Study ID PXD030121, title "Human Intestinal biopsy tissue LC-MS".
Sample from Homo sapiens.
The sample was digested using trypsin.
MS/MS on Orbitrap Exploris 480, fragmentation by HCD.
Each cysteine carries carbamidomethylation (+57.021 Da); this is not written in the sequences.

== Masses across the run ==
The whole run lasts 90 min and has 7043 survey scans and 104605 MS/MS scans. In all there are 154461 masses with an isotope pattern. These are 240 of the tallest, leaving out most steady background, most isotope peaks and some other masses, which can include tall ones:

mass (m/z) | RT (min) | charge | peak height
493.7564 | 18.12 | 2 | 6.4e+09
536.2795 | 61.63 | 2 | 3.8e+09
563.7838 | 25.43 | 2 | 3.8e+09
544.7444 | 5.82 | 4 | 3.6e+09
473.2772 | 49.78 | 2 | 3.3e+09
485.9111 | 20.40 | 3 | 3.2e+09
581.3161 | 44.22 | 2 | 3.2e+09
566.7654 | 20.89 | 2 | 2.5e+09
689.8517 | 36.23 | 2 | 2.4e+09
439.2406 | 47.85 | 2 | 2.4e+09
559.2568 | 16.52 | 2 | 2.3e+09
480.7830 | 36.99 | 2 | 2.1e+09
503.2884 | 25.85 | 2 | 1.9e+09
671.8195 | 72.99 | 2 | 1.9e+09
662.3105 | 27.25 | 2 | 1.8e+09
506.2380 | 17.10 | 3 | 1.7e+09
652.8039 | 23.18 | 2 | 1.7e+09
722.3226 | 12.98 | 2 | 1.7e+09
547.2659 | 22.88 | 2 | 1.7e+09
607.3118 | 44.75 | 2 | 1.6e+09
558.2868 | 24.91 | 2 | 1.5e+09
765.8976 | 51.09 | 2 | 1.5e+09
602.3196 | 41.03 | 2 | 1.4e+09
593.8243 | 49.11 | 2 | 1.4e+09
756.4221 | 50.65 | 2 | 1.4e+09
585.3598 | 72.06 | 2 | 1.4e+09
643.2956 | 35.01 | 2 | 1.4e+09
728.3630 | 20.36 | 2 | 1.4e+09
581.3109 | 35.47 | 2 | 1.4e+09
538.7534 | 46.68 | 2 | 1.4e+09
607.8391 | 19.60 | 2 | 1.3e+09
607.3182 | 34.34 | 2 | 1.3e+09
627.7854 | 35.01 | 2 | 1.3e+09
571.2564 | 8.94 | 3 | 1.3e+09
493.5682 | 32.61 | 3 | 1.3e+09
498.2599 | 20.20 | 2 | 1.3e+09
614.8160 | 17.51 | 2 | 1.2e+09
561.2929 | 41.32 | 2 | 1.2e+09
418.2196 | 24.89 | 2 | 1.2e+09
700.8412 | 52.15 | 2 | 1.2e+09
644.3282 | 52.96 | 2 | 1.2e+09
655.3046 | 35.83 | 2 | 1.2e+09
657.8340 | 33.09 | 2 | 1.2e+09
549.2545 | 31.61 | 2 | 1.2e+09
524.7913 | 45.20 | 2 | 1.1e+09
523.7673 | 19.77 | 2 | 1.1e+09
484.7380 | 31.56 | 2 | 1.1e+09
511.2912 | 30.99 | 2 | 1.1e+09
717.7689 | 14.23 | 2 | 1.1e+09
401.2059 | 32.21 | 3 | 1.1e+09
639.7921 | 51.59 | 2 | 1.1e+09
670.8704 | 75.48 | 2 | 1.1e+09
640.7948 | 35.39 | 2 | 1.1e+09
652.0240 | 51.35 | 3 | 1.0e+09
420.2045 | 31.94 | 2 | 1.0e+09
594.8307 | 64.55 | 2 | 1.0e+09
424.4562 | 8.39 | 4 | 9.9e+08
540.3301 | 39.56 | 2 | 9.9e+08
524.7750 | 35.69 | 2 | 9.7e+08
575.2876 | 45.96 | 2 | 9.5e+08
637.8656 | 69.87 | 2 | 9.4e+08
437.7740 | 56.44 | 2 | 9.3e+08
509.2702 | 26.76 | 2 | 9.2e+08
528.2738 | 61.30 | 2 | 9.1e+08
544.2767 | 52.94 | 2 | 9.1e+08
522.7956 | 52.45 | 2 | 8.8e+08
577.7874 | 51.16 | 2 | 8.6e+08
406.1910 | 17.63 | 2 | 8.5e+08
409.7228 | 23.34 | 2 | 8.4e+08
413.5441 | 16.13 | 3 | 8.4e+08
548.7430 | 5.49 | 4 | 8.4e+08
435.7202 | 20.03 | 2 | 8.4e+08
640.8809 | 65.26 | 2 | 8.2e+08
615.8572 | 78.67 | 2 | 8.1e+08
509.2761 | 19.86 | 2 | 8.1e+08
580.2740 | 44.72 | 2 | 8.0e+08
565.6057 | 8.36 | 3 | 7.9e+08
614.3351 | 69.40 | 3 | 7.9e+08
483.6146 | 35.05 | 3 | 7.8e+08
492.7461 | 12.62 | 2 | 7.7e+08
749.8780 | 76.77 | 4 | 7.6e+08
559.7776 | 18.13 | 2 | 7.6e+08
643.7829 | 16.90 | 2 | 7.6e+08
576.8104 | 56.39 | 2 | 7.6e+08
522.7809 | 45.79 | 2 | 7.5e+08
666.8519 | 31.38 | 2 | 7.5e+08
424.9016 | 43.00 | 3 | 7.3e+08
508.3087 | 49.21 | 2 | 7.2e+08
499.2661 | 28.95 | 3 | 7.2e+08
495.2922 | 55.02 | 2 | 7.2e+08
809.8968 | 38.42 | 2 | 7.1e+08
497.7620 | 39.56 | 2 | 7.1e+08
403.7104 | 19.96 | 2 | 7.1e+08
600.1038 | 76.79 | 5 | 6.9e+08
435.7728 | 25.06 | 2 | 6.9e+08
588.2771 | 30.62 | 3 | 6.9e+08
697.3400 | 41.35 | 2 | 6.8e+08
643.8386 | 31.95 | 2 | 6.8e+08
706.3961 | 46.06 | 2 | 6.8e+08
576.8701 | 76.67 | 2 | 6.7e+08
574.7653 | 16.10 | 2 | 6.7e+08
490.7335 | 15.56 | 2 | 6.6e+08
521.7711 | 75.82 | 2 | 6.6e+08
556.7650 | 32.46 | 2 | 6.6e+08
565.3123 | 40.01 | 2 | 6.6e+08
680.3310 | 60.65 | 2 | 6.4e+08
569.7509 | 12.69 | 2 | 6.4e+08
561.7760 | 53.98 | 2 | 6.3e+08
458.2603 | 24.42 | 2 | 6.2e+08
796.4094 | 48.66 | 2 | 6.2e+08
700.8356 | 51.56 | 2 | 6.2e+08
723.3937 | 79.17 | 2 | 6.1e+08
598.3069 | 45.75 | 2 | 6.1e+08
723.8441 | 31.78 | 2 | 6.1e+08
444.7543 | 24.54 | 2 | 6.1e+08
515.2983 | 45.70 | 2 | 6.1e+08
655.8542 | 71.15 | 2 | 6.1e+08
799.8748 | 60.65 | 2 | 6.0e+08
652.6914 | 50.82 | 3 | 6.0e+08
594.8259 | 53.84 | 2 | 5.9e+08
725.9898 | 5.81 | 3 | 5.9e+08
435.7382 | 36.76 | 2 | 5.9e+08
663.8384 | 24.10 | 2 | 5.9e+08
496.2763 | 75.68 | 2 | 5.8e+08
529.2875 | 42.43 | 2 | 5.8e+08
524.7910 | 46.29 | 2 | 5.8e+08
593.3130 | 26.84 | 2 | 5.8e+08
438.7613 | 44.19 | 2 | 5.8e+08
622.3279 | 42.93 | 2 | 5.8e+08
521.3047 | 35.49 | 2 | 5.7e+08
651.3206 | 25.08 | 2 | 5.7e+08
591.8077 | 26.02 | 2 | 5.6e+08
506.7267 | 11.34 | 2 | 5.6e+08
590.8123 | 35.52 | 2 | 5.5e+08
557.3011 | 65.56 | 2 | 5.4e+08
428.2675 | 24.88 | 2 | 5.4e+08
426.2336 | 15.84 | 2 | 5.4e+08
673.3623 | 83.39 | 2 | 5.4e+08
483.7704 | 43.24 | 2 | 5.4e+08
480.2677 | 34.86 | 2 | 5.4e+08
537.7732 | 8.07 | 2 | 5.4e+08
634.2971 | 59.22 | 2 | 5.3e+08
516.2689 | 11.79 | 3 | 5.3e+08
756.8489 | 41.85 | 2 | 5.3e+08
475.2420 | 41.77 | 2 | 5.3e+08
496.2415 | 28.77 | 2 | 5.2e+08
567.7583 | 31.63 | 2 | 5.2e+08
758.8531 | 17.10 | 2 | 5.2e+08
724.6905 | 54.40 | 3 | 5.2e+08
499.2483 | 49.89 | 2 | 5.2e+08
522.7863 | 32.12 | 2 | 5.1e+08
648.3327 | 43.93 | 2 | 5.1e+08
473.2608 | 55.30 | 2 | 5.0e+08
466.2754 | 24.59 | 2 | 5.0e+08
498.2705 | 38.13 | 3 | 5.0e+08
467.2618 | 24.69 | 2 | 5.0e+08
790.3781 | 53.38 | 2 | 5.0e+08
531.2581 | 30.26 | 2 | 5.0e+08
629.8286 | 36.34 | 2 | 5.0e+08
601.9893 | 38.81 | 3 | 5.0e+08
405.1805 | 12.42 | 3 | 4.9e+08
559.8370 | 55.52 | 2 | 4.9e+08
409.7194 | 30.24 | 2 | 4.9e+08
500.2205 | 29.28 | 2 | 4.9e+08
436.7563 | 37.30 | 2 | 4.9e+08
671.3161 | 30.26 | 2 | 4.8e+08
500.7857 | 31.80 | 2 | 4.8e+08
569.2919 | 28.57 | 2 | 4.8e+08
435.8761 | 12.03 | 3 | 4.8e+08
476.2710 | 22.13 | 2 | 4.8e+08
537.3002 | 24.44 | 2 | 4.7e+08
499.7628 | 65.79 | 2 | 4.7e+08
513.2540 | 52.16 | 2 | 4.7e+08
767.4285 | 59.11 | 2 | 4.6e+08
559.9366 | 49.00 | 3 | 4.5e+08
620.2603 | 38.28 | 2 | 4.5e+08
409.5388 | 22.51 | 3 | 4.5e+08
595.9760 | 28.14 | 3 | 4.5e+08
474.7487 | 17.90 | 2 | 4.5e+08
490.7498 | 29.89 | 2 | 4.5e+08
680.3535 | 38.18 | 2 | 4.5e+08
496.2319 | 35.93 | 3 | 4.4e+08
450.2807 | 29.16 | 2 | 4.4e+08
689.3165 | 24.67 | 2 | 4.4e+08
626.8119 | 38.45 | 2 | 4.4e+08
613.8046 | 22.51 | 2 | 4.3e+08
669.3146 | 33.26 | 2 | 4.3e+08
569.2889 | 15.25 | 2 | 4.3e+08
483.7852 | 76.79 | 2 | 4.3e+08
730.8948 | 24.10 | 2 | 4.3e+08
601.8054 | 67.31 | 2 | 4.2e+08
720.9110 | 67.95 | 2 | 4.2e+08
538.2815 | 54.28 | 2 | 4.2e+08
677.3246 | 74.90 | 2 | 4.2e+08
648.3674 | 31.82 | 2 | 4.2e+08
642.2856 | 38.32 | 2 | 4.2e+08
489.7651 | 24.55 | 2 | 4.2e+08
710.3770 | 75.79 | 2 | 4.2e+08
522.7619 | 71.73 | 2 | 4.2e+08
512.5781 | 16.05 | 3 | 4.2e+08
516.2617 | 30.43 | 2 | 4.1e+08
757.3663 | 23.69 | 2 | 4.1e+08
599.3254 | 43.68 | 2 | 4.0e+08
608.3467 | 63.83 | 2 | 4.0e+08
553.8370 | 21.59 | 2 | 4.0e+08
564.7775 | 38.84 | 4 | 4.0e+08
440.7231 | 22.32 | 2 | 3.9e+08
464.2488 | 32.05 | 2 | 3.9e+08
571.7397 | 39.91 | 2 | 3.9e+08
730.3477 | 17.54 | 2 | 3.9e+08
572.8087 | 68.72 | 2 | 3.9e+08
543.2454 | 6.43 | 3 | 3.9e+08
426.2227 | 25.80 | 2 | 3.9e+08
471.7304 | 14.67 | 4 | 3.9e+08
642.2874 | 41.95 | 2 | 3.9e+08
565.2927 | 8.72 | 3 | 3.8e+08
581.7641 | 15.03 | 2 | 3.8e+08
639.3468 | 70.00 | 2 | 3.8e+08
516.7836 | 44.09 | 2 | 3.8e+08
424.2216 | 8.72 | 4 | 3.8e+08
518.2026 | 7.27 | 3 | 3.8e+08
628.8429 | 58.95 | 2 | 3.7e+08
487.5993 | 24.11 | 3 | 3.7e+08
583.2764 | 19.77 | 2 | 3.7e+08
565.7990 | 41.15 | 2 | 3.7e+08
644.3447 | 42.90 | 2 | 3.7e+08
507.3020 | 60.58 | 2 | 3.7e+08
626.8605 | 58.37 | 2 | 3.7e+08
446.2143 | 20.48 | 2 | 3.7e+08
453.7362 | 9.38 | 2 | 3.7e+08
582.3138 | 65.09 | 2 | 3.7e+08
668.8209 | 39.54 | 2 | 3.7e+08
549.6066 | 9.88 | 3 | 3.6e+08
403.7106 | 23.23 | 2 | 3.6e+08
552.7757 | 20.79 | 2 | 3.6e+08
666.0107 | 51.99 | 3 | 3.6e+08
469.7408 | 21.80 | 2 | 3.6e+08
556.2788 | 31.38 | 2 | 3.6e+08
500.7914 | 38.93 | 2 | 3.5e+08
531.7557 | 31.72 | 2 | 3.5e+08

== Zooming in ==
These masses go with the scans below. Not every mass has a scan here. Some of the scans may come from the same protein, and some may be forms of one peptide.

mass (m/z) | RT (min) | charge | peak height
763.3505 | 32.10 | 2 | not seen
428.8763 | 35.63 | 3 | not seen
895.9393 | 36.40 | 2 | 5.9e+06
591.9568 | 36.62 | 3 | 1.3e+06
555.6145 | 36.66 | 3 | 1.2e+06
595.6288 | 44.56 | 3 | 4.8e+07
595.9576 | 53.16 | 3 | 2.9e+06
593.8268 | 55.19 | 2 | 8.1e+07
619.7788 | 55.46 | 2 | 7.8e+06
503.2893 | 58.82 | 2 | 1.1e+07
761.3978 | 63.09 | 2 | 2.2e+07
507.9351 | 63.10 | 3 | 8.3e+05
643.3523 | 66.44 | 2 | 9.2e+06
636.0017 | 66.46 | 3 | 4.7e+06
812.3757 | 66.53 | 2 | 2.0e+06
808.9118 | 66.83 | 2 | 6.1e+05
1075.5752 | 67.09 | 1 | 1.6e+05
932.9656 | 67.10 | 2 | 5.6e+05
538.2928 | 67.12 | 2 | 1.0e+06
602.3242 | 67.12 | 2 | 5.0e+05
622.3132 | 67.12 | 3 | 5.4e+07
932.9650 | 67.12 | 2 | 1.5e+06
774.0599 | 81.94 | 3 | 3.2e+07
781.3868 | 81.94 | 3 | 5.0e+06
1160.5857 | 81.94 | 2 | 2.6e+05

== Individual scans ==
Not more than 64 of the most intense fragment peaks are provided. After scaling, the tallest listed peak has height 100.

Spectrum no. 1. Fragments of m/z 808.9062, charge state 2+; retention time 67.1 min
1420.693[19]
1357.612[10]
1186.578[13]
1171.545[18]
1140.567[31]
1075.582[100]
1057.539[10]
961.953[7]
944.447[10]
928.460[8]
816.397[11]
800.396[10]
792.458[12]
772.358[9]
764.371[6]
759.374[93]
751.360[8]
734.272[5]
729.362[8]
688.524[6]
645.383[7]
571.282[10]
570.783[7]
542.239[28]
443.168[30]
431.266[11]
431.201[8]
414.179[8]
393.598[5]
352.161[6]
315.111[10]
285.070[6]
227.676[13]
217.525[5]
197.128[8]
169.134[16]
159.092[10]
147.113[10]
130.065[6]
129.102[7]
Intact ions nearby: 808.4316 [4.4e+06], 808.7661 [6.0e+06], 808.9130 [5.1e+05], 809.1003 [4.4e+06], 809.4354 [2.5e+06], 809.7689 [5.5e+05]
Sequence: VPGCQPGEFTLGNIK, 99%
Protein: Neutrophil gelatinase-associated lipocalin (LCN2, P80188)
Marked peaks:
| m/z | ion |
|---|---|
| 147.113 | y1 |
| 431.266 | y4 |
| 645.383 | y6 |
| 792.458 | y7 |
| 1075.582 | y10 |
| 1420.693 | y13 |
| 759.374 | y14²⁺ |
| 197.128 | b2 |
| 414.179 | b4 |
| 542.239 | b5 |
| 1186.578 | b11 |
| 1357.612 | b13 |
| 129.102 | y1-H2O |
| 169.134 | a2 |
| 800.396 | precursor-NH3²⁺ |
| 315.111 | internal PGC |
| 443.168 | internal PGCQ |

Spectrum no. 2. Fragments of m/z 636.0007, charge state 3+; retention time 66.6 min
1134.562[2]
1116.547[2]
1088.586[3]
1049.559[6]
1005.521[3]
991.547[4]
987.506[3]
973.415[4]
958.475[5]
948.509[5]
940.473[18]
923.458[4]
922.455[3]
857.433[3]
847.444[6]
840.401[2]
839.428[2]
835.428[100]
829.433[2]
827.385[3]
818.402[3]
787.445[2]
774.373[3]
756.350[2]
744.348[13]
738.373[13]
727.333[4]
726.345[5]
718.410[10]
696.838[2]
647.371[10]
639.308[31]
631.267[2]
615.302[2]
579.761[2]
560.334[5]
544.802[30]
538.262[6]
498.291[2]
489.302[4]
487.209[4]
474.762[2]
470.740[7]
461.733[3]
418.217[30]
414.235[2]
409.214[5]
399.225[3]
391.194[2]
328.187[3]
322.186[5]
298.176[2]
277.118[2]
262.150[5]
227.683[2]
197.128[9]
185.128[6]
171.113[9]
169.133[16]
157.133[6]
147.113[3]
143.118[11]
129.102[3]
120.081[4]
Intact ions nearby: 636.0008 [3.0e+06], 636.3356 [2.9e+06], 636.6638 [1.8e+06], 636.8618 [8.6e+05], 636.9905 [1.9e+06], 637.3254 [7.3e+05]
Sequence: LATQSNEITIPVTFESR, 99%
Protein: Heat shock protein beta-1 (HSPB1, P04792)
Marked peaks:
| m/z | ion |
|---|---|
| 262.150 | y2 |
| 391.194 | y3 |
| 538.262 | y4 |
| 639.308 | y5 |
| 738.373 | y6 |
| 835.428 | y7 |
| 418.217 | y7²⁺ |
| 948.509 | y8 |
| 474.762 | y8²⁺ |
| 1049.559 | y9 |
| 185.128 | b2 |
| 414.235 | b4 |
| 615.302 | b6 |
| 744.348 | b7 |
| 857.433 | b8 |
| 958.475 | b9 |
| 818.402 | y7-NH3 |
| 409.214 | y7-H2O²⁺ |
| 726.345 | b7-H2O |
| 727.333 | b7-NH3 |
| 839.428 | b8-H2O |
| 840.401 | b8-NH3 |
| 940.473 | b9-H2O |
| 157.133 | a2 |
| 829.433 | a8 |
| 169.133 | internal PV-CO |
| 197.128 | internal PV |
| 277.118 | internal FE |
| 298.176 | internal PVT |
| 120.081 | imm. F |

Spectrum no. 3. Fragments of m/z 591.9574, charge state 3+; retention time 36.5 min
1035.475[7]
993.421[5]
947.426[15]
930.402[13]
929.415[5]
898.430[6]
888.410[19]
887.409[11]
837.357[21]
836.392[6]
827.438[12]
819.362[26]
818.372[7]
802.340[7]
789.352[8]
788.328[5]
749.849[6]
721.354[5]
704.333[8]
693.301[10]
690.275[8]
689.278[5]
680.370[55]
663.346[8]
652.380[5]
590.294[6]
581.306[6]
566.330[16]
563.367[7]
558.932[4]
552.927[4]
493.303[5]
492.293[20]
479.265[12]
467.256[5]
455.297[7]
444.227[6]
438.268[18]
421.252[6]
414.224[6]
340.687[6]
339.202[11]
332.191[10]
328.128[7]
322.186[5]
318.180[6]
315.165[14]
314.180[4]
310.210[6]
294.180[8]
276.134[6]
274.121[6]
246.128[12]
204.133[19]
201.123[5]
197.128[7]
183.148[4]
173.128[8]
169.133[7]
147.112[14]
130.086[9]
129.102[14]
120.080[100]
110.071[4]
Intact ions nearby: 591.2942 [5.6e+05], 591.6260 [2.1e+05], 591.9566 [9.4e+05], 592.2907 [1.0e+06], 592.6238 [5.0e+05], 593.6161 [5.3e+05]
Sequence: unassigned

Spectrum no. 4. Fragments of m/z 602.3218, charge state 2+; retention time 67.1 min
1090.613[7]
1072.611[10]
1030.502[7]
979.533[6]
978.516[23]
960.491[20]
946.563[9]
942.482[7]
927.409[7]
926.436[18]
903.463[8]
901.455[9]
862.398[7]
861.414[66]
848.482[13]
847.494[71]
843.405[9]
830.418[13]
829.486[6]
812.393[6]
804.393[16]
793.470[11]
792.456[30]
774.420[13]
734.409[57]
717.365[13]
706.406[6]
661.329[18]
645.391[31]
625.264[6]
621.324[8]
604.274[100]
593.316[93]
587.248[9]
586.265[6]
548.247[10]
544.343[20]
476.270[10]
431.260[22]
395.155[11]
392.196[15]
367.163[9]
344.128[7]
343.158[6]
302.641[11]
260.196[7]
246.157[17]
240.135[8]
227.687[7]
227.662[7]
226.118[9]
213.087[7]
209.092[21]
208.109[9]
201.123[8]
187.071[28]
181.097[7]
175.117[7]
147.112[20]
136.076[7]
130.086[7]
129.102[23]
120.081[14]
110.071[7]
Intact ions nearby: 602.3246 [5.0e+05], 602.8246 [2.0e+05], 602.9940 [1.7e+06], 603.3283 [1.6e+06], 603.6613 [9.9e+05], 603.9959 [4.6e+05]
Compared with scan 1, the neutral mass is about 413.17 Da lighter. The peaks in common include scan 1's y1, y4, y6 and y7.
Sequence: QPGEFTLGNIK, 99%
Protein: Neutrophil gelatinase-associated lipocalin (LCN2, P80188)
Marked peaks:
| m/z | ion |
|---|---|
| 147.112 | y1 |
| 260.196 | y2 |
| 431.260 | y4 |
| 544.343 | y5 |
| 645.391 | y6 |
| 792.456 | y7 |
| 978.516 | y9 |
| 226.118 | b2 |
| 129.102 | y1-H2O |
| 130.086 | y1-NH3 |
| 208.109 | b2-H2O |
| 209.092 | b2-NH3 |
| 395.155 | b4-NH3 |
| 812.393 | b8-H2O |
| 926.436 | b9-H2O |
| 927.409 | b9-NH3 |
| 593.316 | precursor-H2O²⁺ |
| 120.081 | imm. F |

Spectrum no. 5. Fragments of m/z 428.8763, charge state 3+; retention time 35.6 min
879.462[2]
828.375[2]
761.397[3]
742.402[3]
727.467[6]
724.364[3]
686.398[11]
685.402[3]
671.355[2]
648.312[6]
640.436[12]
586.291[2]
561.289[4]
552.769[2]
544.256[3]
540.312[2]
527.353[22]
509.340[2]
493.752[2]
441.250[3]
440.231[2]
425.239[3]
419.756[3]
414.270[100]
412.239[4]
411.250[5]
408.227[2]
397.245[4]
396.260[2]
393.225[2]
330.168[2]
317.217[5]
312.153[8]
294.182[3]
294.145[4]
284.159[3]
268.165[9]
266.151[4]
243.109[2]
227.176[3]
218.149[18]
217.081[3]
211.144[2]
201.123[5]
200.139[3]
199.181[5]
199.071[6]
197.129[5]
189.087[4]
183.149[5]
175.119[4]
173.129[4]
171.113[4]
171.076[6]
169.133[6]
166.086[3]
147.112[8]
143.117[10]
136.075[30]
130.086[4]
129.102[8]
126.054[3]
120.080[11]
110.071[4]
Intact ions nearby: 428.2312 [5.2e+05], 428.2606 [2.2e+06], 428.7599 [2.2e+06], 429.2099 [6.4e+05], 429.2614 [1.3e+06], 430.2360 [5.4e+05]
Sequence: YNQHAMVFFK, 99%
Protein: Neutrophil gelatinase-associated lipocalin (LCN2, P80188)
Marked peaks:
| m/z | ion |
|---|---|
| 147.112 | y1 |
| 294.182 | y2 |
| 441.250 | y3 |
| 540.312 | y4 |
| 671.355 | y5 |
| 742.402 | y6 |
| 879.462 | y7 |
| 440.231 | y7²⁺ |
| 561.289 | y9²⁺ |
| 129.102 | y1-H2O |
| 130.086 | y1-NH3 |
| 552.769 | y9-NH3²⁺ |
| 110.071 | imm. H |
| 120.080 | imm. F |
| 136.075 | imm. Y |

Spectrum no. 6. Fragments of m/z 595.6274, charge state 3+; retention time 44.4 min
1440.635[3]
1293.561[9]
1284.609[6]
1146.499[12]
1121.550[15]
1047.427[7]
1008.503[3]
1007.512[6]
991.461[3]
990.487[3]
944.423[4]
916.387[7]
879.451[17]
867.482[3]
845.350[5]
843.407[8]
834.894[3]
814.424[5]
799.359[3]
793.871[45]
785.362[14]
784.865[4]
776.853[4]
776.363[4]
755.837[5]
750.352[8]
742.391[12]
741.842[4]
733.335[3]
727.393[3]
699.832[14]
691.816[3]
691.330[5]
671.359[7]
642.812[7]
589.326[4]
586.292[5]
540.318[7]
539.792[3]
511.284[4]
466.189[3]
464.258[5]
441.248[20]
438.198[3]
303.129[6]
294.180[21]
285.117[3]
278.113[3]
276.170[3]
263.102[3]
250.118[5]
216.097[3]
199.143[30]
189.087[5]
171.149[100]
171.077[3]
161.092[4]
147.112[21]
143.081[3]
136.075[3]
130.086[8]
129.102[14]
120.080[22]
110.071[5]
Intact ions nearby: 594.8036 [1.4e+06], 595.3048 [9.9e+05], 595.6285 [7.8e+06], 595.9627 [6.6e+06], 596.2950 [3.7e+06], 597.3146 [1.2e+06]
Compared with scan 5, the neutral mass is about 500.25 Da heavier. Recurring here: that scan's y1, y2, y3, y4, y5, y6 and y7.
Sequence: VVSTNYNQHAMVFFK, 99%
Protein: Neutrophil gelatinase-associated lipocalin (LCN2, P80188)
Marked peaks:
| m/z | ion |
|---|---|
| 147.112 | y1 |
| 294.180 | y2 |
| 441.248 | y3 |
| 540.318 | y4 |
| 671.359 | y5 |
| 742.391 | y6 |
| 879.451 | y7 |
| 1007.512 | y8 |
| 1121.550 | y9 |
| 1284.609 | y10 |
| 642.812 | y10²⁺ |
| 699.832 | y11²⁺ |
| 750.352 | y12²⁺ |
| 793.871 | y13²⁺ |
| 843.407 | y14²⁺ |
| 199.143 | b2 |
| 129.102 | y1-H2O |
| 130.086 | y1-NH3 |
| 276.170 | y2-H2O |
| 990.487 | y8-NH3 |
| 741.842 | y12-NH3²⁺ |
| 784.865 | y13-H2O²⁺ |
| 785.362 | y13-NH3²⁺ |
| 834.894 | y14-NH3²⁺ |
| 171.149 | a2 |
| 161.092 | internal ST-CO |
| 171.077 | internal ST-H2O |
| 189.087 | internal ST |
| 216.097 | internal TN |
| 250.118 | internal NY-CO |
| 278.113 | internal NY |
| 285.117 | internal STN-H2O |
| 303.129 | internal STN |
| 466.189 | internal STNY |
| 110.071 | imm. H |
| 120.080 | imm. F |
| 136.075 | imm. Y |

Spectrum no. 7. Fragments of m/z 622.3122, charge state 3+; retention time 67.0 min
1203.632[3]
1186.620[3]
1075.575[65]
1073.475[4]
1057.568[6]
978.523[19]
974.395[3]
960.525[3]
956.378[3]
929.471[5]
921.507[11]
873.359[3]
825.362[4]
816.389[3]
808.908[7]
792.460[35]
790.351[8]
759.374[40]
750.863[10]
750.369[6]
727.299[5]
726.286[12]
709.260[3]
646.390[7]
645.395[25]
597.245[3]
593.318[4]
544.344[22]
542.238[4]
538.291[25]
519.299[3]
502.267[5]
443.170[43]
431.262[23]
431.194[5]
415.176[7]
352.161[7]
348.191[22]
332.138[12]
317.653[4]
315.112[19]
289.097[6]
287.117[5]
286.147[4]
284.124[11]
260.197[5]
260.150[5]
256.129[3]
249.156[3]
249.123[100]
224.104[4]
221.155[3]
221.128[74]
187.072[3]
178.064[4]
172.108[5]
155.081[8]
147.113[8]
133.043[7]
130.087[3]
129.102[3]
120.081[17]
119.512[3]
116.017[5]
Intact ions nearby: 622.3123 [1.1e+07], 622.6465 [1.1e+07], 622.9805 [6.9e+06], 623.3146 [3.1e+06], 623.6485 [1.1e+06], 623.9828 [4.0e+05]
Relative to scan 1, the neutral mass is about 248.12 Da heavier. Recurring here: scan 1's y1, y4, y6, y7, y10 and y14²⁺. Moved by the same mass: that scan's b5 to 790.351 (b7 here).
Sequence: TFVPGCQPGEFTLGNIK, 99%
Protein: Neutrophil gelatinase-associated lipocalin (LCN2, P80188)
Marked peaks:
| m/z | ion |
|---|---|
| 147.113 | y1 |
| 260.197 | y2 |
| 431.262 | y4 |
| 544.344 | y5 |
| 645.395 | y6 |
| 792.460 | y7 |
| 921.507 | y8 |
| 978.523 | y9 |
| 1075.575 | y10 |
| 538.291 | y10²⁺ |
| 1203.632 | y11 |
| 759.374 | y14²⁺ |
| 808.908 | y15²⁺ |
| 249.123 | b2 |
| 348.191 | b3 |
| 502.267 | b5 |
| 790.351 | b7 |
| 1073.475 | b10 |
| 129.102 | y1-H2O |
| 130.087 | y1-NH3 |
| 960.525 | y9-H2O |
| 1057.568 | y10-H2O |
| 1186.620 | y11-NH3 |
| 593.318 | y11-H2O²⁺ |
| 750.369 | y14-H2O²⁺ |
| 750.863 | y14-NH3²⁺ |
| 221.128 | a2 |
| 155.081 | internal PG |
| 187.072 | internal GE |
| 284.124 | internal PGE |
| 289.097 | internal CQ |
| 315.112 | internal PGC |
| 431.194 | internal PGEF |
| 443.170 | internal PGCQ |
| 597.245 | internal PGCQPG |
| 120.081 | imm. F |
| 133.043 | imm. C(cam) |

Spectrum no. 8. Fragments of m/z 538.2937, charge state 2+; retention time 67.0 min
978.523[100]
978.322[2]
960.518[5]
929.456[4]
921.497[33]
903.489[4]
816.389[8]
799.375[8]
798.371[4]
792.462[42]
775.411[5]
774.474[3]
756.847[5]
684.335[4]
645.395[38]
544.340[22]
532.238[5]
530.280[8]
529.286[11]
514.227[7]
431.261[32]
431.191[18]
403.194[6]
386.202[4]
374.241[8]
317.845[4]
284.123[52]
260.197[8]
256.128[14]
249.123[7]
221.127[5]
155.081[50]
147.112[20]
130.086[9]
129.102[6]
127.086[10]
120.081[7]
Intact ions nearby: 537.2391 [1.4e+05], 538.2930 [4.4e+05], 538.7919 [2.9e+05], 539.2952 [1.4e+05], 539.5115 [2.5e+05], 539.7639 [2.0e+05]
Relative to scan 4, the neutral mass is about 128.06 Da lighter. The two peak together, so the shorter may have broken off the longer in the ion source. The peaks in common include scan 4's y1, y2, y4, y5, y6, y7 and y9.
Sequence: PGEFTLGNIK, 99%
Protein: Neutrophil gelatinase-associated lipocalin (LCN2, P80188)
Marked peaks:
| m/z | ion |
|---|---|
| 147.112 | y1 |
| 260.197 | y2 |
| 374.241 | y3 |
| 431.261 | y4 |
| 544.340 | y5 |
| 645.395 | y6 |
| 792.462 | y7 |
| 921.497 | y8 |
| 978.523 | y9 |
| 155.081 | b2 |
| 284.123 | b3 |
| 431.191 | b4 |
| 532.238 | b5 |
| 816.389 | b8 |
| 129.102 | y1-H2O |
| 130.086 | y1-NH3 |
| 903.489 | y8-H2O |
| 960.518 | y9-H2O |
| 514.227 | b5-H2O |
| 684.335 | b7-H2O |
| 798.371 | b8-H2O |
| 127.086 | a2 |
| 256.128 | a3 |
| 403.194 | a4 |
| 529.286 | precursor-H2O²⁺ |
| 221.127 | internal FT-CO |
| 249.123 | internal FT |
| 386.202 | internal TLGN |
| 120.081 | imm. F |

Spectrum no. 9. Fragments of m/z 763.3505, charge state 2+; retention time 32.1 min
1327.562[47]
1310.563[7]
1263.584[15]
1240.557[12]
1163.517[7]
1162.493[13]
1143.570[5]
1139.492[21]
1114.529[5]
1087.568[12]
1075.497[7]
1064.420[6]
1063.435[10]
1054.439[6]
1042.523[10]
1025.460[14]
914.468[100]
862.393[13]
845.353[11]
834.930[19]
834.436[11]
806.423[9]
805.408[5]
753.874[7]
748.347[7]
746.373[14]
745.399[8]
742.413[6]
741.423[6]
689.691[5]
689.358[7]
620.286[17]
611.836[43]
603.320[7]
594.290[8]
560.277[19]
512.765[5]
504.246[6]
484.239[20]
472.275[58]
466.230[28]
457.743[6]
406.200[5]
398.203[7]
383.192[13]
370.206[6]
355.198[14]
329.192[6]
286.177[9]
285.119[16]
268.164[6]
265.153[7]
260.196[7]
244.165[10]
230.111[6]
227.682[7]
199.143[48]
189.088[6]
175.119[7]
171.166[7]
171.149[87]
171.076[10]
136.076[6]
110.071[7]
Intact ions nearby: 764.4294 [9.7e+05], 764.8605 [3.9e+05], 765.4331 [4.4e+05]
Compared with scan 6, this peptide measures about 259.17 Da lighter. Shared peaks include scan 6's b2. Shifted by that mass: that scan's y7 to 620.286 (y5 here), y8 to 748.347 (y6 here), y9 to 862.393 (y7 here).
Sequence: VVSTNYNQHAM[+15.9949]VF, 90%
Protein: Neutrophil gelatinase-associated lipocalin (LCN2, P80188)
Marked peaks:
| m/z | ion |
|---|---|
| 265.153 | y2 |
| 620.286 | y5 |
| 748.347 | y6 |
| 862.393 | y7 |
| 1025.460 | y8 |
| 1139.492 | y9 |
| 1240.557 | y10 |
| 1327.562 | y11 |
| 199.143 | b2 |
| 286.177 | b3 |
| 1114.529 | b10 |
| 845.353 | y7-NH3 |
| 1075.497 | y9-CH4SO |
| 1263.584 | y11-CH4SO |
| 1310.563 | y11-NH3 |
| 268.164 | b3-H2O |
| 484.239 | b5-NH3 |
| 171.149 | a2 |
| 110.071 | imm. H |
| 136.076 | imm. Y |

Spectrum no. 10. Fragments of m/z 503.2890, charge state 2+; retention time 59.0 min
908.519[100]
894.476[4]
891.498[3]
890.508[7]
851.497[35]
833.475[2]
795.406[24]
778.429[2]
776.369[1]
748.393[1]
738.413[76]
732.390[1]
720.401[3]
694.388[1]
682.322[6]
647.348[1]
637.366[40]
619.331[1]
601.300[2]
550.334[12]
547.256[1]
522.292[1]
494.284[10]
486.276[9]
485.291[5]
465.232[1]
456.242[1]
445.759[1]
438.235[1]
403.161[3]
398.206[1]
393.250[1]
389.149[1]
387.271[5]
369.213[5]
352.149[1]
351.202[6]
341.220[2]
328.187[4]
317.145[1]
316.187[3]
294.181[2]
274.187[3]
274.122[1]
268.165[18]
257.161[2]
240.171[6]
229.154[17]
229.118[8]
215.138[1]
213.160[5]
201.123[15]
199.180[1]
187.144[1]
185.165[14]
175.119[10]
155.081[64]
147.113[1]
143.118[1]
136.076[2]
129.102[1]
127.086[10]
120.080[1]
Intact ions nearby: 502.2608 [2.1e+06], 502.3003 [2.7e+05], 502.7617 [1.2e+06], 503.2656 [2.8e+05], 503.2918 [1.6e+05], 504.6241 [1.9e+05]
Sequence: PGLTSYLVR, 99%
Protein: Neutrophil gelatinase-associated lipocalin (LCN2, P80188)
Marked peaks:
| m/z | ion |
|---|---|
| 175.119 | y1 |
| 274.187 | y2 |
| 387.271 | y3 |
| 550.334 | y4 |
| 637.366 | y5 |
| 738.413 | y6 |
| 851.497 | y7 |
| 908.519 | y8 |
| 155.081 | b2 |
| 268.165 | b3 |
| 369.213 | b4 |
| 456.242 | b5 |
| 732.390 | b7 |
| 257.161 | y2-NH3 |
| 720.401 | y6-H2O |
| 890.508 | y8-H2O |
| 891.498 | y8-NH3 |
| 445.759 | y8-H2O²⁺ |
| 351.202 | b4-H2O |
| 438.235 | b5-H2O |
| 601.300 | b6-H2O |
| 127.086 | a2 |
| 240.171 | a3 |
| 341.220 | a4 |
| 494.284 | precursor-H2O²⁺ |
| 185.165 | internal LV-CO |
| 187.144 | internal LT-CO |
| 213.160 | internal LV |
| 215.138 | internal LT |
| 352.149 | internal TSY |
| 465.232 | internal LTSY |
| 136.076 | imm. Y |

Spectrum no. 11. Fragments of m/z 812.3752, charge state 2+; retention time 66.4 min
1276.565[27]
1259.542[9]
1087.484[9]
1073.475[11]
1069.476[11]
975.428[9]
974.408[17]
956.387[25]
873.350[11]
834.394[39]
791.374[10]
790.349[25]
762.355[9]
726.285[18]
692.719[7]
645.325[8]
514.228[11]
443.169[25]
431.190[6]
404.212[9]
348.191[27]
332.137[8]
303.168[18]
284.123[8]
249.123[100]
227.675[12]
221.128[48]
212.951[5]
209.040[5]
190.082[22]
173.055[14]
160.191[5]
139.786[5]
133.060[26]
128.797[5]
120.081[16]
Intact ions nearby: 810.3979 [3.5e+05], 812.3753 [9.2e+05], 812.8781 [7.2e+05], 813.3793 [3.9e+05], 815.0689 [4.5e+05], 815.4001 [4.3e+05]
Relative to scan 7, this peptide measures about 241.18 Da lighter. Recurring here: that scan's b2, b3, b7 and b10. Moved by the same mass: that scan's y4 to 190.082 (y2 here), y5 to 303.168 (y3 here), y6 to 404.212 (y4 here), y10 to 834.394 (y8 here).
Sequence: TFVPGCQPGEFTLGN, 99%
Protein: Neutrophil gelatinase-associated lipocalin (LCN2, P80188)
Marked peaks:
| m/z | ion |
|---|---|
| 133.060 | y1 |
| 190.082 | y2 |
| 303.168 | y3 |
| 404.212 | y4 |
| 834.394 | y8 |
| 1276.565 | y12 |
| 249.123 | b2 |
| 348.191 | b3 |
| 790.349 | b7 |
| 1073.475 | b10 |
| 173.055 | y2-NH3 |
| 1259.542 | y12-NH3 |
| 221.128 | a2 |
| 762.355 | a7 |
| 284.123 | internal PGE |
| 431.190 | internal PGEF |
| 443.169 | internal PGCQ |
| 645.325 | internal PGEFTL |
| 120.081 | imm. F |

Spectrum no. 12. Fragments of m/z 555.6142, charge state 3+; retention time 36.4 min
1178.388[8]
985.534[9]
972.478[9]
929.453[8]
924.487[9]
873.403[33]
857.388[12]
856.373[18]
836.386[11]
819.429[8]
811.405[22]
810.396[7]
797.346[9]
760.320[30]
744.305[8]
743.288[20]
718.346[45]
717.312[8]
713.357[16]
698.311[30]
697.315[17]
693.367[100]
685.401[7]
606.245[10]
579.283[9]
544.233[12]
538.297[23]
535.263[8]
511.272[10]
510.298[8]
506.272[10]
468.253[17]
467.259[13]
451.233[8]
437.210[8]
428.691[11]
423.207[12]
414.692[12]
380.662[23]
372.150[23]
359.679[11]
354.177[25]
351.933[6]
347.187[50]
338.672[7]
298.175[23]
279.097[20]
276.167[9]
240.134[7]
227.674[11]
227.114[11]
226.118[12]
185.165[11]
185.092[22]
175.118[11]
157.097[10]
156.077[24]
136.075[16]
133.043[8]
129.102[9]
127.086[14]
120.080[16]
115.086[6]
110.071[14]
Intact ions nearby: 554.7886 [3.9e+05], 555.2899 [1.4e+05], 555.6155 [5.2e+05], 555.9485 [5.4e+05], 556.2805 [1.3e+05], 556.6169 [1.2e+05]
Sequence: CGAHYK[+43.0058]LVPQQLAH, 85%
Protein: Cytochrome c oxidase subunit 5B, mitochondrial (COX5B, P10606)
Marked peaks:
| m/z | ion |
|---|---|
| 156.077 | y1 |
| 227.114 | y2 |
| 468.253 | y4 |
| 693.367 | y6 |
| 347.187 | y6²⁺ |
| 760.320 | b6 |
| 380.662 | b6²⁺ |
| 873.403 | b7 |
| 437.210 | b7²⁺ |
| 972.478 | b8 |
| 535.263 | b9²⁺ |
| 451.233 | y4-NH3 |
| 226.118 | y4-NH3²⁺ |
| 579.283 | y5-NH3 |
| 338.672 | y6-NH3²⁺ |
| 743.288 | b6-NH3 |
| 372.150 | b6-NH3²⁺ |
| 856.373 | b7-NH3 |
| 428.691 | b7-NH3²⁺ |
| 133.043 | a1 |
| 354.177 | internal PQQ |
| 467.259 | internal PQQL |
| 538.297 | internal PQQLA |
| 110.071 | imm. H |
| 136.075 | imm. Y |

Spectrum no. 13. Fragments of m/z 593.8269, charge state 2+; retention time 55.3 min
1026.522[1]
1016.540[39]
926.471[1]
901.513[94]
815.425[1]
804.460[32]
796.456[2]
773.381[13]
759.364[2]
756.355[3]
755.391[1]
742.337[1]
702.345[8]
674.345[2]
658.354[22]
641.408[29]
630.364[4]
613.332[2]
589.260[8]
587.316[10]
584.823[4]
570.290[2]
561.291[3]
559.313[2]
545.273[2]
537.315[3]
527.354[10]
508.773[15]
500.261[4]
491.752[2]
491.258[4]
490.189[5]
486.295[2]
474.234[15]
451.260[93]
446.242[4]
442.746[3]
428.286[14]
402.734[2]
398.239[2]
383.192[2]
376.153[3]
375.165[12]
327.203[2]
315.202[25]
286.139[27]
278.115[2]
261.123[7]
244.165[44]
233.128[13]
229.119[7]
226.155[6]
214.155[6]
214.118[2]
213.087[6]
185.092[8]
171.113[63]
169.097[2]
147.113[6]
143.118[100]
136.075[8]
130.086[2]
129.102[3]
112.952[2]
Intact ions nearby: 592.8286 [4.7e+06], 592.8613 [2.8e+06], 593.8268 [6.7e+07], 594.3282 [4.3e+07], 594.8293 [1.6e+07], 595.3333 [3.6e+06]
Sequence: GLDPYNVLAPK, 99%
Protein: Cytochrome c oxidase subunit 5B, mitochondrial (COX5B, P10606)
Marked peaks:
| m/z | ion |
|---|---|
| 147.113 | y1 |
| 244.165 | y2 |
| 315.202 | y3 |
| 428.286 | y4 |
| 527.354 | y5 |
| 804.460 | y7 |
| 402.734 | y7²⁺ |
| 901.513 | y8 |
| 451.260 | y8²⁺ |
| 1016.540 | y9 |
| 508.773 | y9²⁺ |
| 171.113 | b2 |
| 286.139 | b3 |
| 383.192 | b4 |
| 759.364 | b7 |
| 129.102 | y1-H2O |
| 130.086 | y1-NH3 |
| 226.155 | y2-H2O |
| 442.746 | y8-NH3²⁺ |
| 500.261 | y9-NH3²⁺ |
| 742.337 | b7-NH3 |
| 143.118 | a2 |
| 584.823 | precursor-H2O²⁺ |
| 169.097 | internal AP |
| 185.092 | internal DP-CO |
| 213.087 | internal DP |
| 214.118 | internal NV |
| 229.119 | internal LD |
| 233.128 | internal PY-CO |
| 261.123 | internal PY |
| 278.115 | internal YN |
| 327.203 | internal NVL |
| 375.165 | internal PYN |
| 398.239 | internal NVLA |
| 474.234 | internal PYNV |
| 490.189 | internal DPYN |
| 587.316 | internal PYNVL |
| 658.354 | internal PYNVLA |
| 136.075 | imm. Y |

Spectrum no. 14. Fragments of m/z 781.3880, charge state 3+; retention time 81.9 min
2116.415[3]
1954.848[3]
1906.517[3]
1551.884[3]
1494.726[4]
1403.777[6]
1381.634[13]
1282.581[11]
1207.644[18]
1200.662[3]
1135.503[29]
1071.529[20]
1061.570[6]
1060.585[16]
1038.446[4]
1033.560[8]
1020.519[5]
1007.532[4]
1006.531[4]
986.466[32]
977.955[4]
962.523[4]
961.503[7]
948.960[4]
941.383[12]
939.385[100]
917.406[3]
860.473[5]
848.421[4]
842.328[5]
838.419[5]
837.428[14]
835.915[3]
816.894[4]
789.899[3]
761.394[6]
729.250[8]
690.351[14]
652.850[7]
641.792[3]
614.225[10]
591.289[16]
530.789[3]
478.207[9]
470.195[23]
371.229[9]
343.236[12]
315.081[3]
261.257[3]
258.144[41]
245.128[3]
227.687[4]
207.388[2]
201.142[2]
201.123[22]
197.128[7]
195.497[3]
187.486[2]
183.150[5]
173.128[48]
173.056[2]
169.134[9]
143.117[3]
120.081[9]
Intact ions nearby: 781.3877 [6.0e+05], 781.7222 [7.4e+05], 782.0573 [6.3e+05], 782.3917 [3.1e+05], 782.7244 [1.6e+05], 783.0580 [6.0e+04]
Sequence: SLGLPENHIVFPVPIDQCIDG, carrying a sodium ion in place of a proton (+21.982 Da) at an undetermined site, 90%
Protein: Neutrophil gelatinase-associated lipocalin (LCN2, P80188)
Marked peaks:
| m/z | ion |
|---|---|
| 614.225 | y5 |
| 729.250 | y6 |
| 842.328 | y7 |
| 939.385 | y8 |
| 1038.446 | y9 |
| 1135.503 | y10 |
| 1282.581 | y11 |
| 1381.634 | y12 |
| 1494.726 | y13 |
| 986.466 | y17²⁺ |
| 1071.529 | y19²⁺ |
| 201.123 | b2 |
| 258.144 | b3 |
| 371.229 | b4 |
| 848.421 | b8 |
| 961.503 | b9 |
| 1060.585 | b10 |
| 530.789 | b10²⁺ |
| 1207.644 | b11 |
| 652.850 | b12²⁺ |
| 1403.777 | b13 |
| 977.955 | y17-NH3²⁺ |
| 173.128 | a2 |
| 343.236 | a4 |
| 169.134 | internal PV-CO |
| 197.128 | internal PV |
| 245.128 | internal FP |
| 478.207 | internal PENH |
| 591.289 | internal PENHI |
| 690.351 | internal PENHIV |
| 120.081 | imm. F |

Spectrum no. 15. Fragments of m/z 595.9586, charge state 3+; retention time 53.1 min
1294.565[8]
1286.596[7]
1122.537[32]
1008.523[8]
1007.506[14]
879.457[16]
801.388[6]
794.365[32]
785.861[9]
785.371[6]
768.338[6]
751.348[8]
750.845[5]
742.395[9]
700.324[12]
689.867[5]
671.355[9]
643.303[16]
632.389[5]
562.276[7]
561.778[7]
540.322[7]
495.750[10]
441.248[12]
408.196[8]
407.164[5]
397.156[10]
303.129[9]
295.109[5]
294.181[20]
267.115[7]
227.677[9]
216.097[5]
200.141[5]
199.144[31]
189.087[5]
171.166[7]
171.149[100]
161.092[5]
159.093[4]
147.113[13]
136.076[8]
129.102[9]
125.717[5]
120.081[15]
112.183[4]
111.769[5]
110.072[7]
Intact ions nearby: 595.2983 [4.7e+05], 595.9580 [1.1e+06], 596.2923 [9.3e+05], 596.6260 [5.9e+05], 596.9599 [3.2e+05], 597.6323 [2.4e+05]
Compared with scan 6, the neutral mass is about 0.99 Da heavier. The peaks in common include that scan's y1, y2, y3, y4, y5, y6, y7 and y8. Moved by the same mass, divided by the ion's charge: scan 6's y9 to 1122.537, y10²⁺ to 643.303, y11²⁺ to 700.324, y12²⁺ to 750.845, y13²⁺ to 794.365.
Sequence: VVSTNYN[+0.9840]QHAMVFFK, 95%
Protein: Neutrophil gelatinase-associated lipocalin (LCN2, P80188)
Marked peaks:
| m/z | ion |
|---|---|
| 147.113 | y1 |
| 294.181 | y2 |
| 441.248 | y3 |
| 540.322 | y4 |
| 671.355 | y5 |
| 742.395 | y6 |
| 879.457 | y7 |
| 1007.506 | y8 |
| 1122.537 | y9 |
| 561.778 | y9²⁺ |
| 643.303 | y10²⁺ |
| 700.324 | y11²⁺ |
| 750.845 | y12²⁺ |
| 794.365 | y13²⁺ |
| 199.144 | b2 |
| 129.102 | y1-H2O |
| 495.750 | y8-NH3²⁺ |
| 785.371 | y13-H2O²⁺ |
| 785.861 | y13-NH3²⁺ |
| 171.149 | a2 |
| 161.092 | internal ST-CO |
| 189.087 | internal ST |
| 216.097 | internal TN |
| 303.129 | internal STN |
| 110.072 | imm. H |
| 120.081 | imm. F |
| 136.076 | imm. Y |
| 562.276 | y9²⁺ 13C |
| 751.348 | y12²⁺ 13C |

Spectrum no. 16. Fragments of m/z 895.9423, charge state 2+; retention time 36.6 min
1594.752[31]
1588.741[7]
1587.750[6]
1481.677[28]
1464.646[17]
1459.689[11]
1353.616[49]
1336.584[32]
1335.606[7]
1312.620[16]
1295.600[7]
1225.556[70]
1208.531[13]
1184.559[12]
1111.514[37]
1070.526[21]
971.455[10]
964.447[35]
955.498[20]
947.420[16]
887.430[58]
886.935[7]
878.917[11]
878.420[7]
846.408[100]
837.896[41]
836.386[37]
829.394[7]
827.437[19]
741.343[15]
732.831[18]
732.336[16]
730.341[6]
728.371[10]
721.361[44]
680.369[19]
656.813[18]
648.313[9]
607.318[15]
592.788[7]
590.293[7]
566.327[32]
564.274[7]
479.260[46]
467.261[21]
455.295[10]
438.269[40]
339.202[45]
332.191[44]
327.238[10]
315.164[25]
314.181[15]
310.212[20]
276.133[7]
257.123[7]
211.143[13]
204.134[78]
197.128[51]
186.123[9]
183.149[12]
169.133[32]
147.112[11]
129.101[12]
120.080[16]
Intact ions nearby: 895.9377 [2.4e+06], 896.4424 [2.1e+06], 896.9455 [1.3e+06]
Sequence: VPLQQNFQDNQFQGK, 99%
Protein: Neutrophil gelatinase-associated lipocalin (LCN2, P80188)
Marked peaks:
| m/z | ion |
|---|---|
| 147.112 | y1 |
| 204.134 | y2 |
| 332.191 | y3 |
| 479.260 | y4 |
| 607.318 | y5 |
| 721.361 | y6 |
| 836.386 | y7 |
| 964.447 | y8 |
| 1111.514 | y9 |
| 1225.556 | y10 |
| 1353.616 | y11 |
| 1481.677 | y12 |
| 741.343 | y12²⁺ |
| 1594.752 | y13 |
| 846.408 | y14²⁺ |
| 197.128 | b2 |
| 310.212 | b3 |
| 438.269 | b4 |
| 566.327 | b5 |
| 680.369 | b6 |
| 827.437 | b7 |
| 955.498 | b8 |
| 1070.526 | b9 |
| 1184.559 | b10 |
| 1312.620 | b11 |
| 1459.689 | b12 |
| 1587.750 | b13 |
| 129.101 | y1-H2O |
| 186.123 | y2-H2O |
| 314.181 | y3-H2O |
| 315.164 | y3-NH3 |
| 590.293 | y5-NH3 |
| 947.420 | y8-NH3 |
| 1208.531 | y10-NH3 |
| 1335.606 | y11-H2O |
| 1336.584 | y11-NH3 |
| 1464.646 | y12-NH3 |
| 732.336 | y12-H2O²⁺ |
| 732.831 | y12-NH3²⁺ |
| 837.896 | y14-NH3²⁺ |
| 1295.600 | b11-NH3 |
| 169.133 | a2 |
| 886.935 | precursor-H2O²⁺ |
| 887.430 | precursor-NH3²⁺ |
| 183.149 | internal PL-CO |
| 211.143 | internal PL |
| 257.123 | internal QQ |
| 276.133 | internal FQ |
| 339.202 | internal PLQ |
| 467.261 | internal PLQQ |
| 728.371 | internal PLQQNF |
| 120.080 | imm. F |
| 1588.741 | b13 13C |

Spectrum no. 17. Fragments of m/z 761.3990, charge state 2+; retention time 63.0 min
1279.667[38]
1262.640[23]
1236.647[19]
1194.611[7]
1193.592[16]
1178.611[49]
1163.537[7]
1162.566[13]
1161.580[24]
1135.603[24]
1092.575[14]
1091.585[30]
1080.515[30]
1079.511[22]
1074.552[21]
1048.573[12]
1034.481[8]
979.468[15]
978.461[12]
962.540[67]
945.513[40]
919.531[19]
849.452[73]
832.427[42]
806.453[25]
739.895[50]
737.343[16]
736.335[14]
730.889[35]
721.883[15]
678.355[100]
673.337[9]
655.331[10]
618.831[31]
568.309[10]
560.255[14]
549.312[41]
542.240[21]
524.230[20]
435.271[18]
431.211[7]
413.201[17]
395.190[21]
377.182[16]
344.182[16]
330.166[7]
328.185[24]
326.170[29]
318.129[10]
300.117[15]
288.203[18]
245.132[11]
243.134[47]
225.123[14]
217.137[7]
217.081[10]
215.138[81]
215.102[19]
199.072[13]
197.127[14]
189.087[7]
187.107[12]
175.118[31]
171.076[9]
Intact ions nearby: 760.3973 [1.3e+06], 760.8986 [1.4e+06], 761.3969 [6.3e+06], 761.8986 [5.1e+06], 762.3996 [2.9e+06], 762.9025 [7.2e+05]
Sequence: ELTSELK[+43.0058]ENFIR, 90%
Protein: Neutrophil gelatinase-associated lipocalin (LCN2, P80188)
Marked peaks:
| m/z | ion |
|---|---|
| 175.118 | y1 |
| 288.203 | y2 |
| 435.271 | y3 |
| 549.312 | y4 |
| 678.355 | y5 |
| 849.452 | y6 |
| 962.540 | y7 |
| 1091.585 | y8 |
| 1178.611 | y9 |
| 1279.667 | y10 |
| 243.134 | b2 |
| 344.182 | b3 |
| 431.211 | b4 |
| 560.255 | b5 |
| 673.337 | b6 |
| 832.427 | y6-NH3 |
| 945.513 | y7-NH3 |
| 1074.552 | y8-NH3 |
| 1161.580 | y9-NH3 |
| 1262.640 | y10-NH3 |
| 225.123 | b2-H2O |
| 326.170 | b3-H2O |
| 413.201 | b4-H2O |
| 542.240 | b5-H2O |
| 655.331 | b6-H2O |
| 215.138 | a2 |
| 171.076 | internal TS-H2O |
| 189.087 | internal TS |
| 199.072 | internal SE-H2O |
| 217.081 | internal SE |
| 300.117 | internal TSE-H2O |
| 318.129 | internal TSE |
| 330.166 | internal SEL |

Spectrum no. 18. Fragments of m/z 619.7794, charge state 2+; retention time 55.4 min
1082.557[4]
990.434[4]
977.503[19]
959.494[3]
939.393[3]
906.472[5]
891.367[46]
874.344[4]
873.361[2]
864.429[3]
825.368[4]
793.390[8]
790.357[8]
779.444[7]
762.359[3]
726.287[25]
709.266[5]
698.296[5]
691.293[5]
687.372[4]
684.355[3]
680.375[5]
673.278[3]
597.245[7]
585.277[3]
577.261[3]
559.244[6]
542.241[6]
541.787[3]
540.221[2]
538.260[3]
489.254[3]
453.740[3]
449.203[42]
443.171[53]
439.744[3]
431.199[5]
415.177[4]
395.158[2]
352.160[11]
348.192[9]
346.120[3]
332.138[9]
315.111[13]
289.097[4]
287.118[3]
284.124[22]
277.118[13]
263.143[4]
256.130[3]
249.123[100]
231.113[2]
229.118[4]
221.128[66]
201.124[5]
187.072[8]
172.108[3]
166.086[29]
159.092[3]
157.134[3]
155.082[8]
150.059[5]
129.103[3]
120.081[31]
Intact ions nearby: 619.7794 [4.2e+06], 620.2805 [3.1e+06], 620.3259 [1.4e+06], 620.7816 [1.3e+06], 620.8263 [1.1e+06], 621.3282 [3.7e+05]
Compared with scan 11, this peptide measures about 385.19 Da lighter. Shared peaks include scan 11's b2, b3 and b7. Shifted by that mass: that scan's y8 to 449.203 (y4 here), y12 to 891.367 (y8 here).
Sequence: TFVPGCQPGEF, 99%
Protein: Neutrophil gelatinase-associated lipocalin (LCN2, P80188)
Marked peaks:
| m/z | ion |
|---|---|
| 166.086 | y1 |
| 449.203 | y4 |
| 577.261 | y5 |
| 891.367 | y8 |
| 990.434 | y9 |
| 249.123 | b2 |
| 348.192 | b3 |
| 790.357 | b7 |
| 277.118 | y2-H2O |
| 873.361 | y8-H2O |
| 874.344 | y8-NH3 |
| 231.113 | b2-H2O |
| 221.128 | a2 |
| 762.359 | a7 |
| 155.082 | internal PG |
| 187.072 | internal GE |
| 284.124 | internal PGE |
| 289.097 | internal CQ |
| 315.111 | internal PGC |
| 346.120 | internal GCQ |
| 443.171 | internal PGCQ |
| 540.221 | internal PGCQP |
| 597.245 | internal PGCQPG |
| 120.081 | imm. F |

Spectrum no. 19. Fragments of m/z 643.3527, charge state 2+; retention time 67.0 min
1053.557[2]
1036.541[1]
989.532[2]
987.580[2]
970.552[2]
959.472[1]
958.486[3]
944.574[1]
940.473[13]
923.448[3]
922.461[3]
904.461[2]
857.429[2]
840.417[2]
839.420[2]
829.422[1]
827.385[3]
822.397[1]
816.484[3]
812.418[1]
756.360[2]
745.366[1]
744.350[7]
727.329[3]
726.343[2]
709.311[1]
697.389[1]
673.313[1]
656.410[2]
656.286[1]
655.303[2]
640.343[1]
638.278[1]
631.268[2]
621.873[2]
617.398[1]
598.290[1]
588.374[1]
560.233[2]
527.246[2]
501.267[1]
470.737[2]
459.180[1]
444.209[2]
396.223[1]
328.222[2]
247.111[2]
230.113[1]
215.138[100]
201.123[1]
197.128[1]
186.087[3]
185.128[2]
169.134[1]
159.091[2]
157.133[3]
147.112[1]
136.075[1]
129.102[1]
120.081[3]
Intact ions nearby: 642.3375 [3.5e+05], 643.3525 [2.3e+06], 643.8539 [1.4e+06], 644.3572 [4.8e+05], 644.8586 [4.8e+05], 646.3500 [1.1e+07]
Against scan 2, this peptide measures about 620.29 Da lighter. Shared peaks include scan 2's b2, b7, b8 and b9. Shifted by that mass: scan 2's y7 to 215.138 (y2 here), y8 to 328.222 (y3 here).
Sequence: LATQSNEITIPV, 99%
Protein: Heat shock protein beta-1 (HSPB1, P04792)
Marked peaks:
| m/z | ion |
|---|---|
| 215.138 | y2 |
| 328.222 | y3 |
| 185.128 | b2 |
| 501.267 | b5 |
| 744.350 | b7 |
| 857.429 | b8 |
| 958.486 | b9 |
| 197.128 | y2-H2O |
| 396.223 | b4-H2O |
| 726.343 | b7-H2O |
| 727.329 | b7-NH3 |
| 839.420 | b8-H2O |
| 940.473 | b9-H2O |
| 1053.557 | b10-H2O |
| 157.133 | a2 |
| 230.113 | internal TQ |
| 444.209 | internal SNEI |
| 459.180 | internal QSNE |
| 840.417 | b8-H2O 13C |

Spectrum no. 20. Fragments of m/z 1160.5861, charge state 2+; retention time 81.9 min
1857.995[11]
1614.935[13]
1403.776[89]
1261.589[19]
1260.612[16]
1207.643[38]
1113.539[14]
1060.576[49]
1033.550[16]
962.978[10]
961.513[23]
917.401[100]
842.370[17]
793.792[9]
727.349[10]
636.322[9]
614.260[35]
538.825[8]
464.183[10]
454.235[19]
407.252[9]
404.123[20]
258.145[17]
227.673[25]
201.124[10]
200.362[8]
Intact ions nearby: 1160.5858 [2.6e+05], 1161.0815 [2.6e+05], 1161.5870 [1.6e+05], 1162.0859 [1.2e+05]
Relative to scan 14, this peptide measures about 21.98 Da lighter. Recurring here: scan 14's b2, b3, b9, b10, b11 and b13. Moved by the same mass: that scan's y8 to 917.401, y10 to 1113.539, y11 to 1260.612.
Sequence: SLGLPENHIVFPVPIDQCIDG, 90%
Protein: Neutrophil gelatinase-associated lipocalin (LCN2, P80188)
Marked peaks:
| m/z | ion |
|---|---|
| 464.183 | y4 |
| 917.401 | y8 |
| 1113.539 | y10 |
| 1260.612 | y11 |
| 201.124 | b2 |
| 258.145 | b3 |
| 961.513 | b9 |
| 1060.576 | b10 |
| 1207.643 | b11 |
| 1403.776 | b13 |
| 404.123 | internal DQC |
| 614.260 | internal PIDQC |
| 727.349 | internal PIDQCI |

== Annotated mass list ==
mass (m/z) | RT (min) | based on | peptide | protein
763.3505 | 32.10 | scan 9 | VVSTNYNQHAM[+15.9949]VF | LCN2
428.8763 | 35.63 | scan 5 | YNQHAMVFFK | LCN2
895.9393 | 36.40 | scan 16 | VPLQQNFQDNQFQGK | LCN2
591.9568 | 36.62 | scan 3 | unlabelled | -
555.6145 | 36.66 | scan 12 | CGAHYK[+43.0058]LVPQQLAH | COX5B
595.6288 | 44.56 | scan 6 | VVSTNYNQHAMVFFK | LCN2
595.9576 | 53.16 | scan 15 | VVSTNYN[+0.9840]QHAMVFFK | LCN2
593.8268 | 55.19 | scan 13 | GLDPYNVLAPK | COX5B
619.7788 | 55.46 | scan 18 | TFVPGCQPGEF | LCN2
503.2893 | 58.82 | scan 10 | PGLTSYLVR | LCN2
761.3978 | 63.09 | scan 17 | ELTSELK[+43.0058]ENFIR | LCN2
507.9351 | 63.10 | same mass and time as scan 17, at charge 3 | ELTSELK[+43.0058]ENFIR | LCN2
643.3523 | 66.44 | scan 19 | LATQSNEITIPV | HSPB1
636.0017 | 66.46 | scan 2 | LATQSNEITIPVTFESR | HSPB1
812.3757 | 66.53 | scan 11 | TFVPGCQPGEFTLGN | LCN2
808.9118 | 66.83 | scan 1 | VPGCQPGEFTLGNIK | LCN2
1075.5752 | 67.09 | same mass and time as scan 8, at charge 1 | PGEFTLGNIK | LCN2
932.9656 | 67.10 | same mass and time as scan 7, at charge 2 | TFVPGCQPGEFTLGNIK | LCN2
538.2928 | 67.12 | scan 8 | PGEFTLGNIK | LCN2
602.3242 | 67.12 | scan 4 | QPGEFTLGNIK | LCN2
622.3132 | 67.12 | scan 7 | TFVPGCQPGEFTLGNIK | LCN2
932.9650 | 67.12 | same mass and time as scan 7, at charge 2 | TFVPGCQPGEFTLGNIK | LCN2
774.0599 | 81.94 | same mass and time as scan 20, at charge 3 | SLGLPENHIVFPVPIDQCIDG | LCN2
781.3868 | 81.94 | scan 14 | SLGLPENHIVFPVPIDQCIDG + a sodium ion in place of a proton (+21.982 Da) (site open) | LCN2
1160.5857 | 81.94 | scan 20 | SLGLPENHIVFPVPIDQCIDG | LCN2

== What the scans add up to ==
- Scans 1, 4, 5, 6, 7, 8, 9, 10, 11, 14, 15, 16, 17, 18 and 20: 13 peptides of Neutrophil gelatinase-associated lipocalin (LCN2, P80188). These scans cover residues 36-50, 102-118, 121-144, 163-174 and 178-198 of its 198 residues.
- Scans 2 and 19: 2 peptides of Heat shock protein beta-1 (HSPB1, P04792). These scans cover residues 172-188 of its 205 residues.
- Scans 12 and 13: 2 peptides of Cytochrome c oxidase subunit 5B, mitochondrial (COX5B, P10606). These scans cover residues 58-68 and 116-129 of its 129 residues.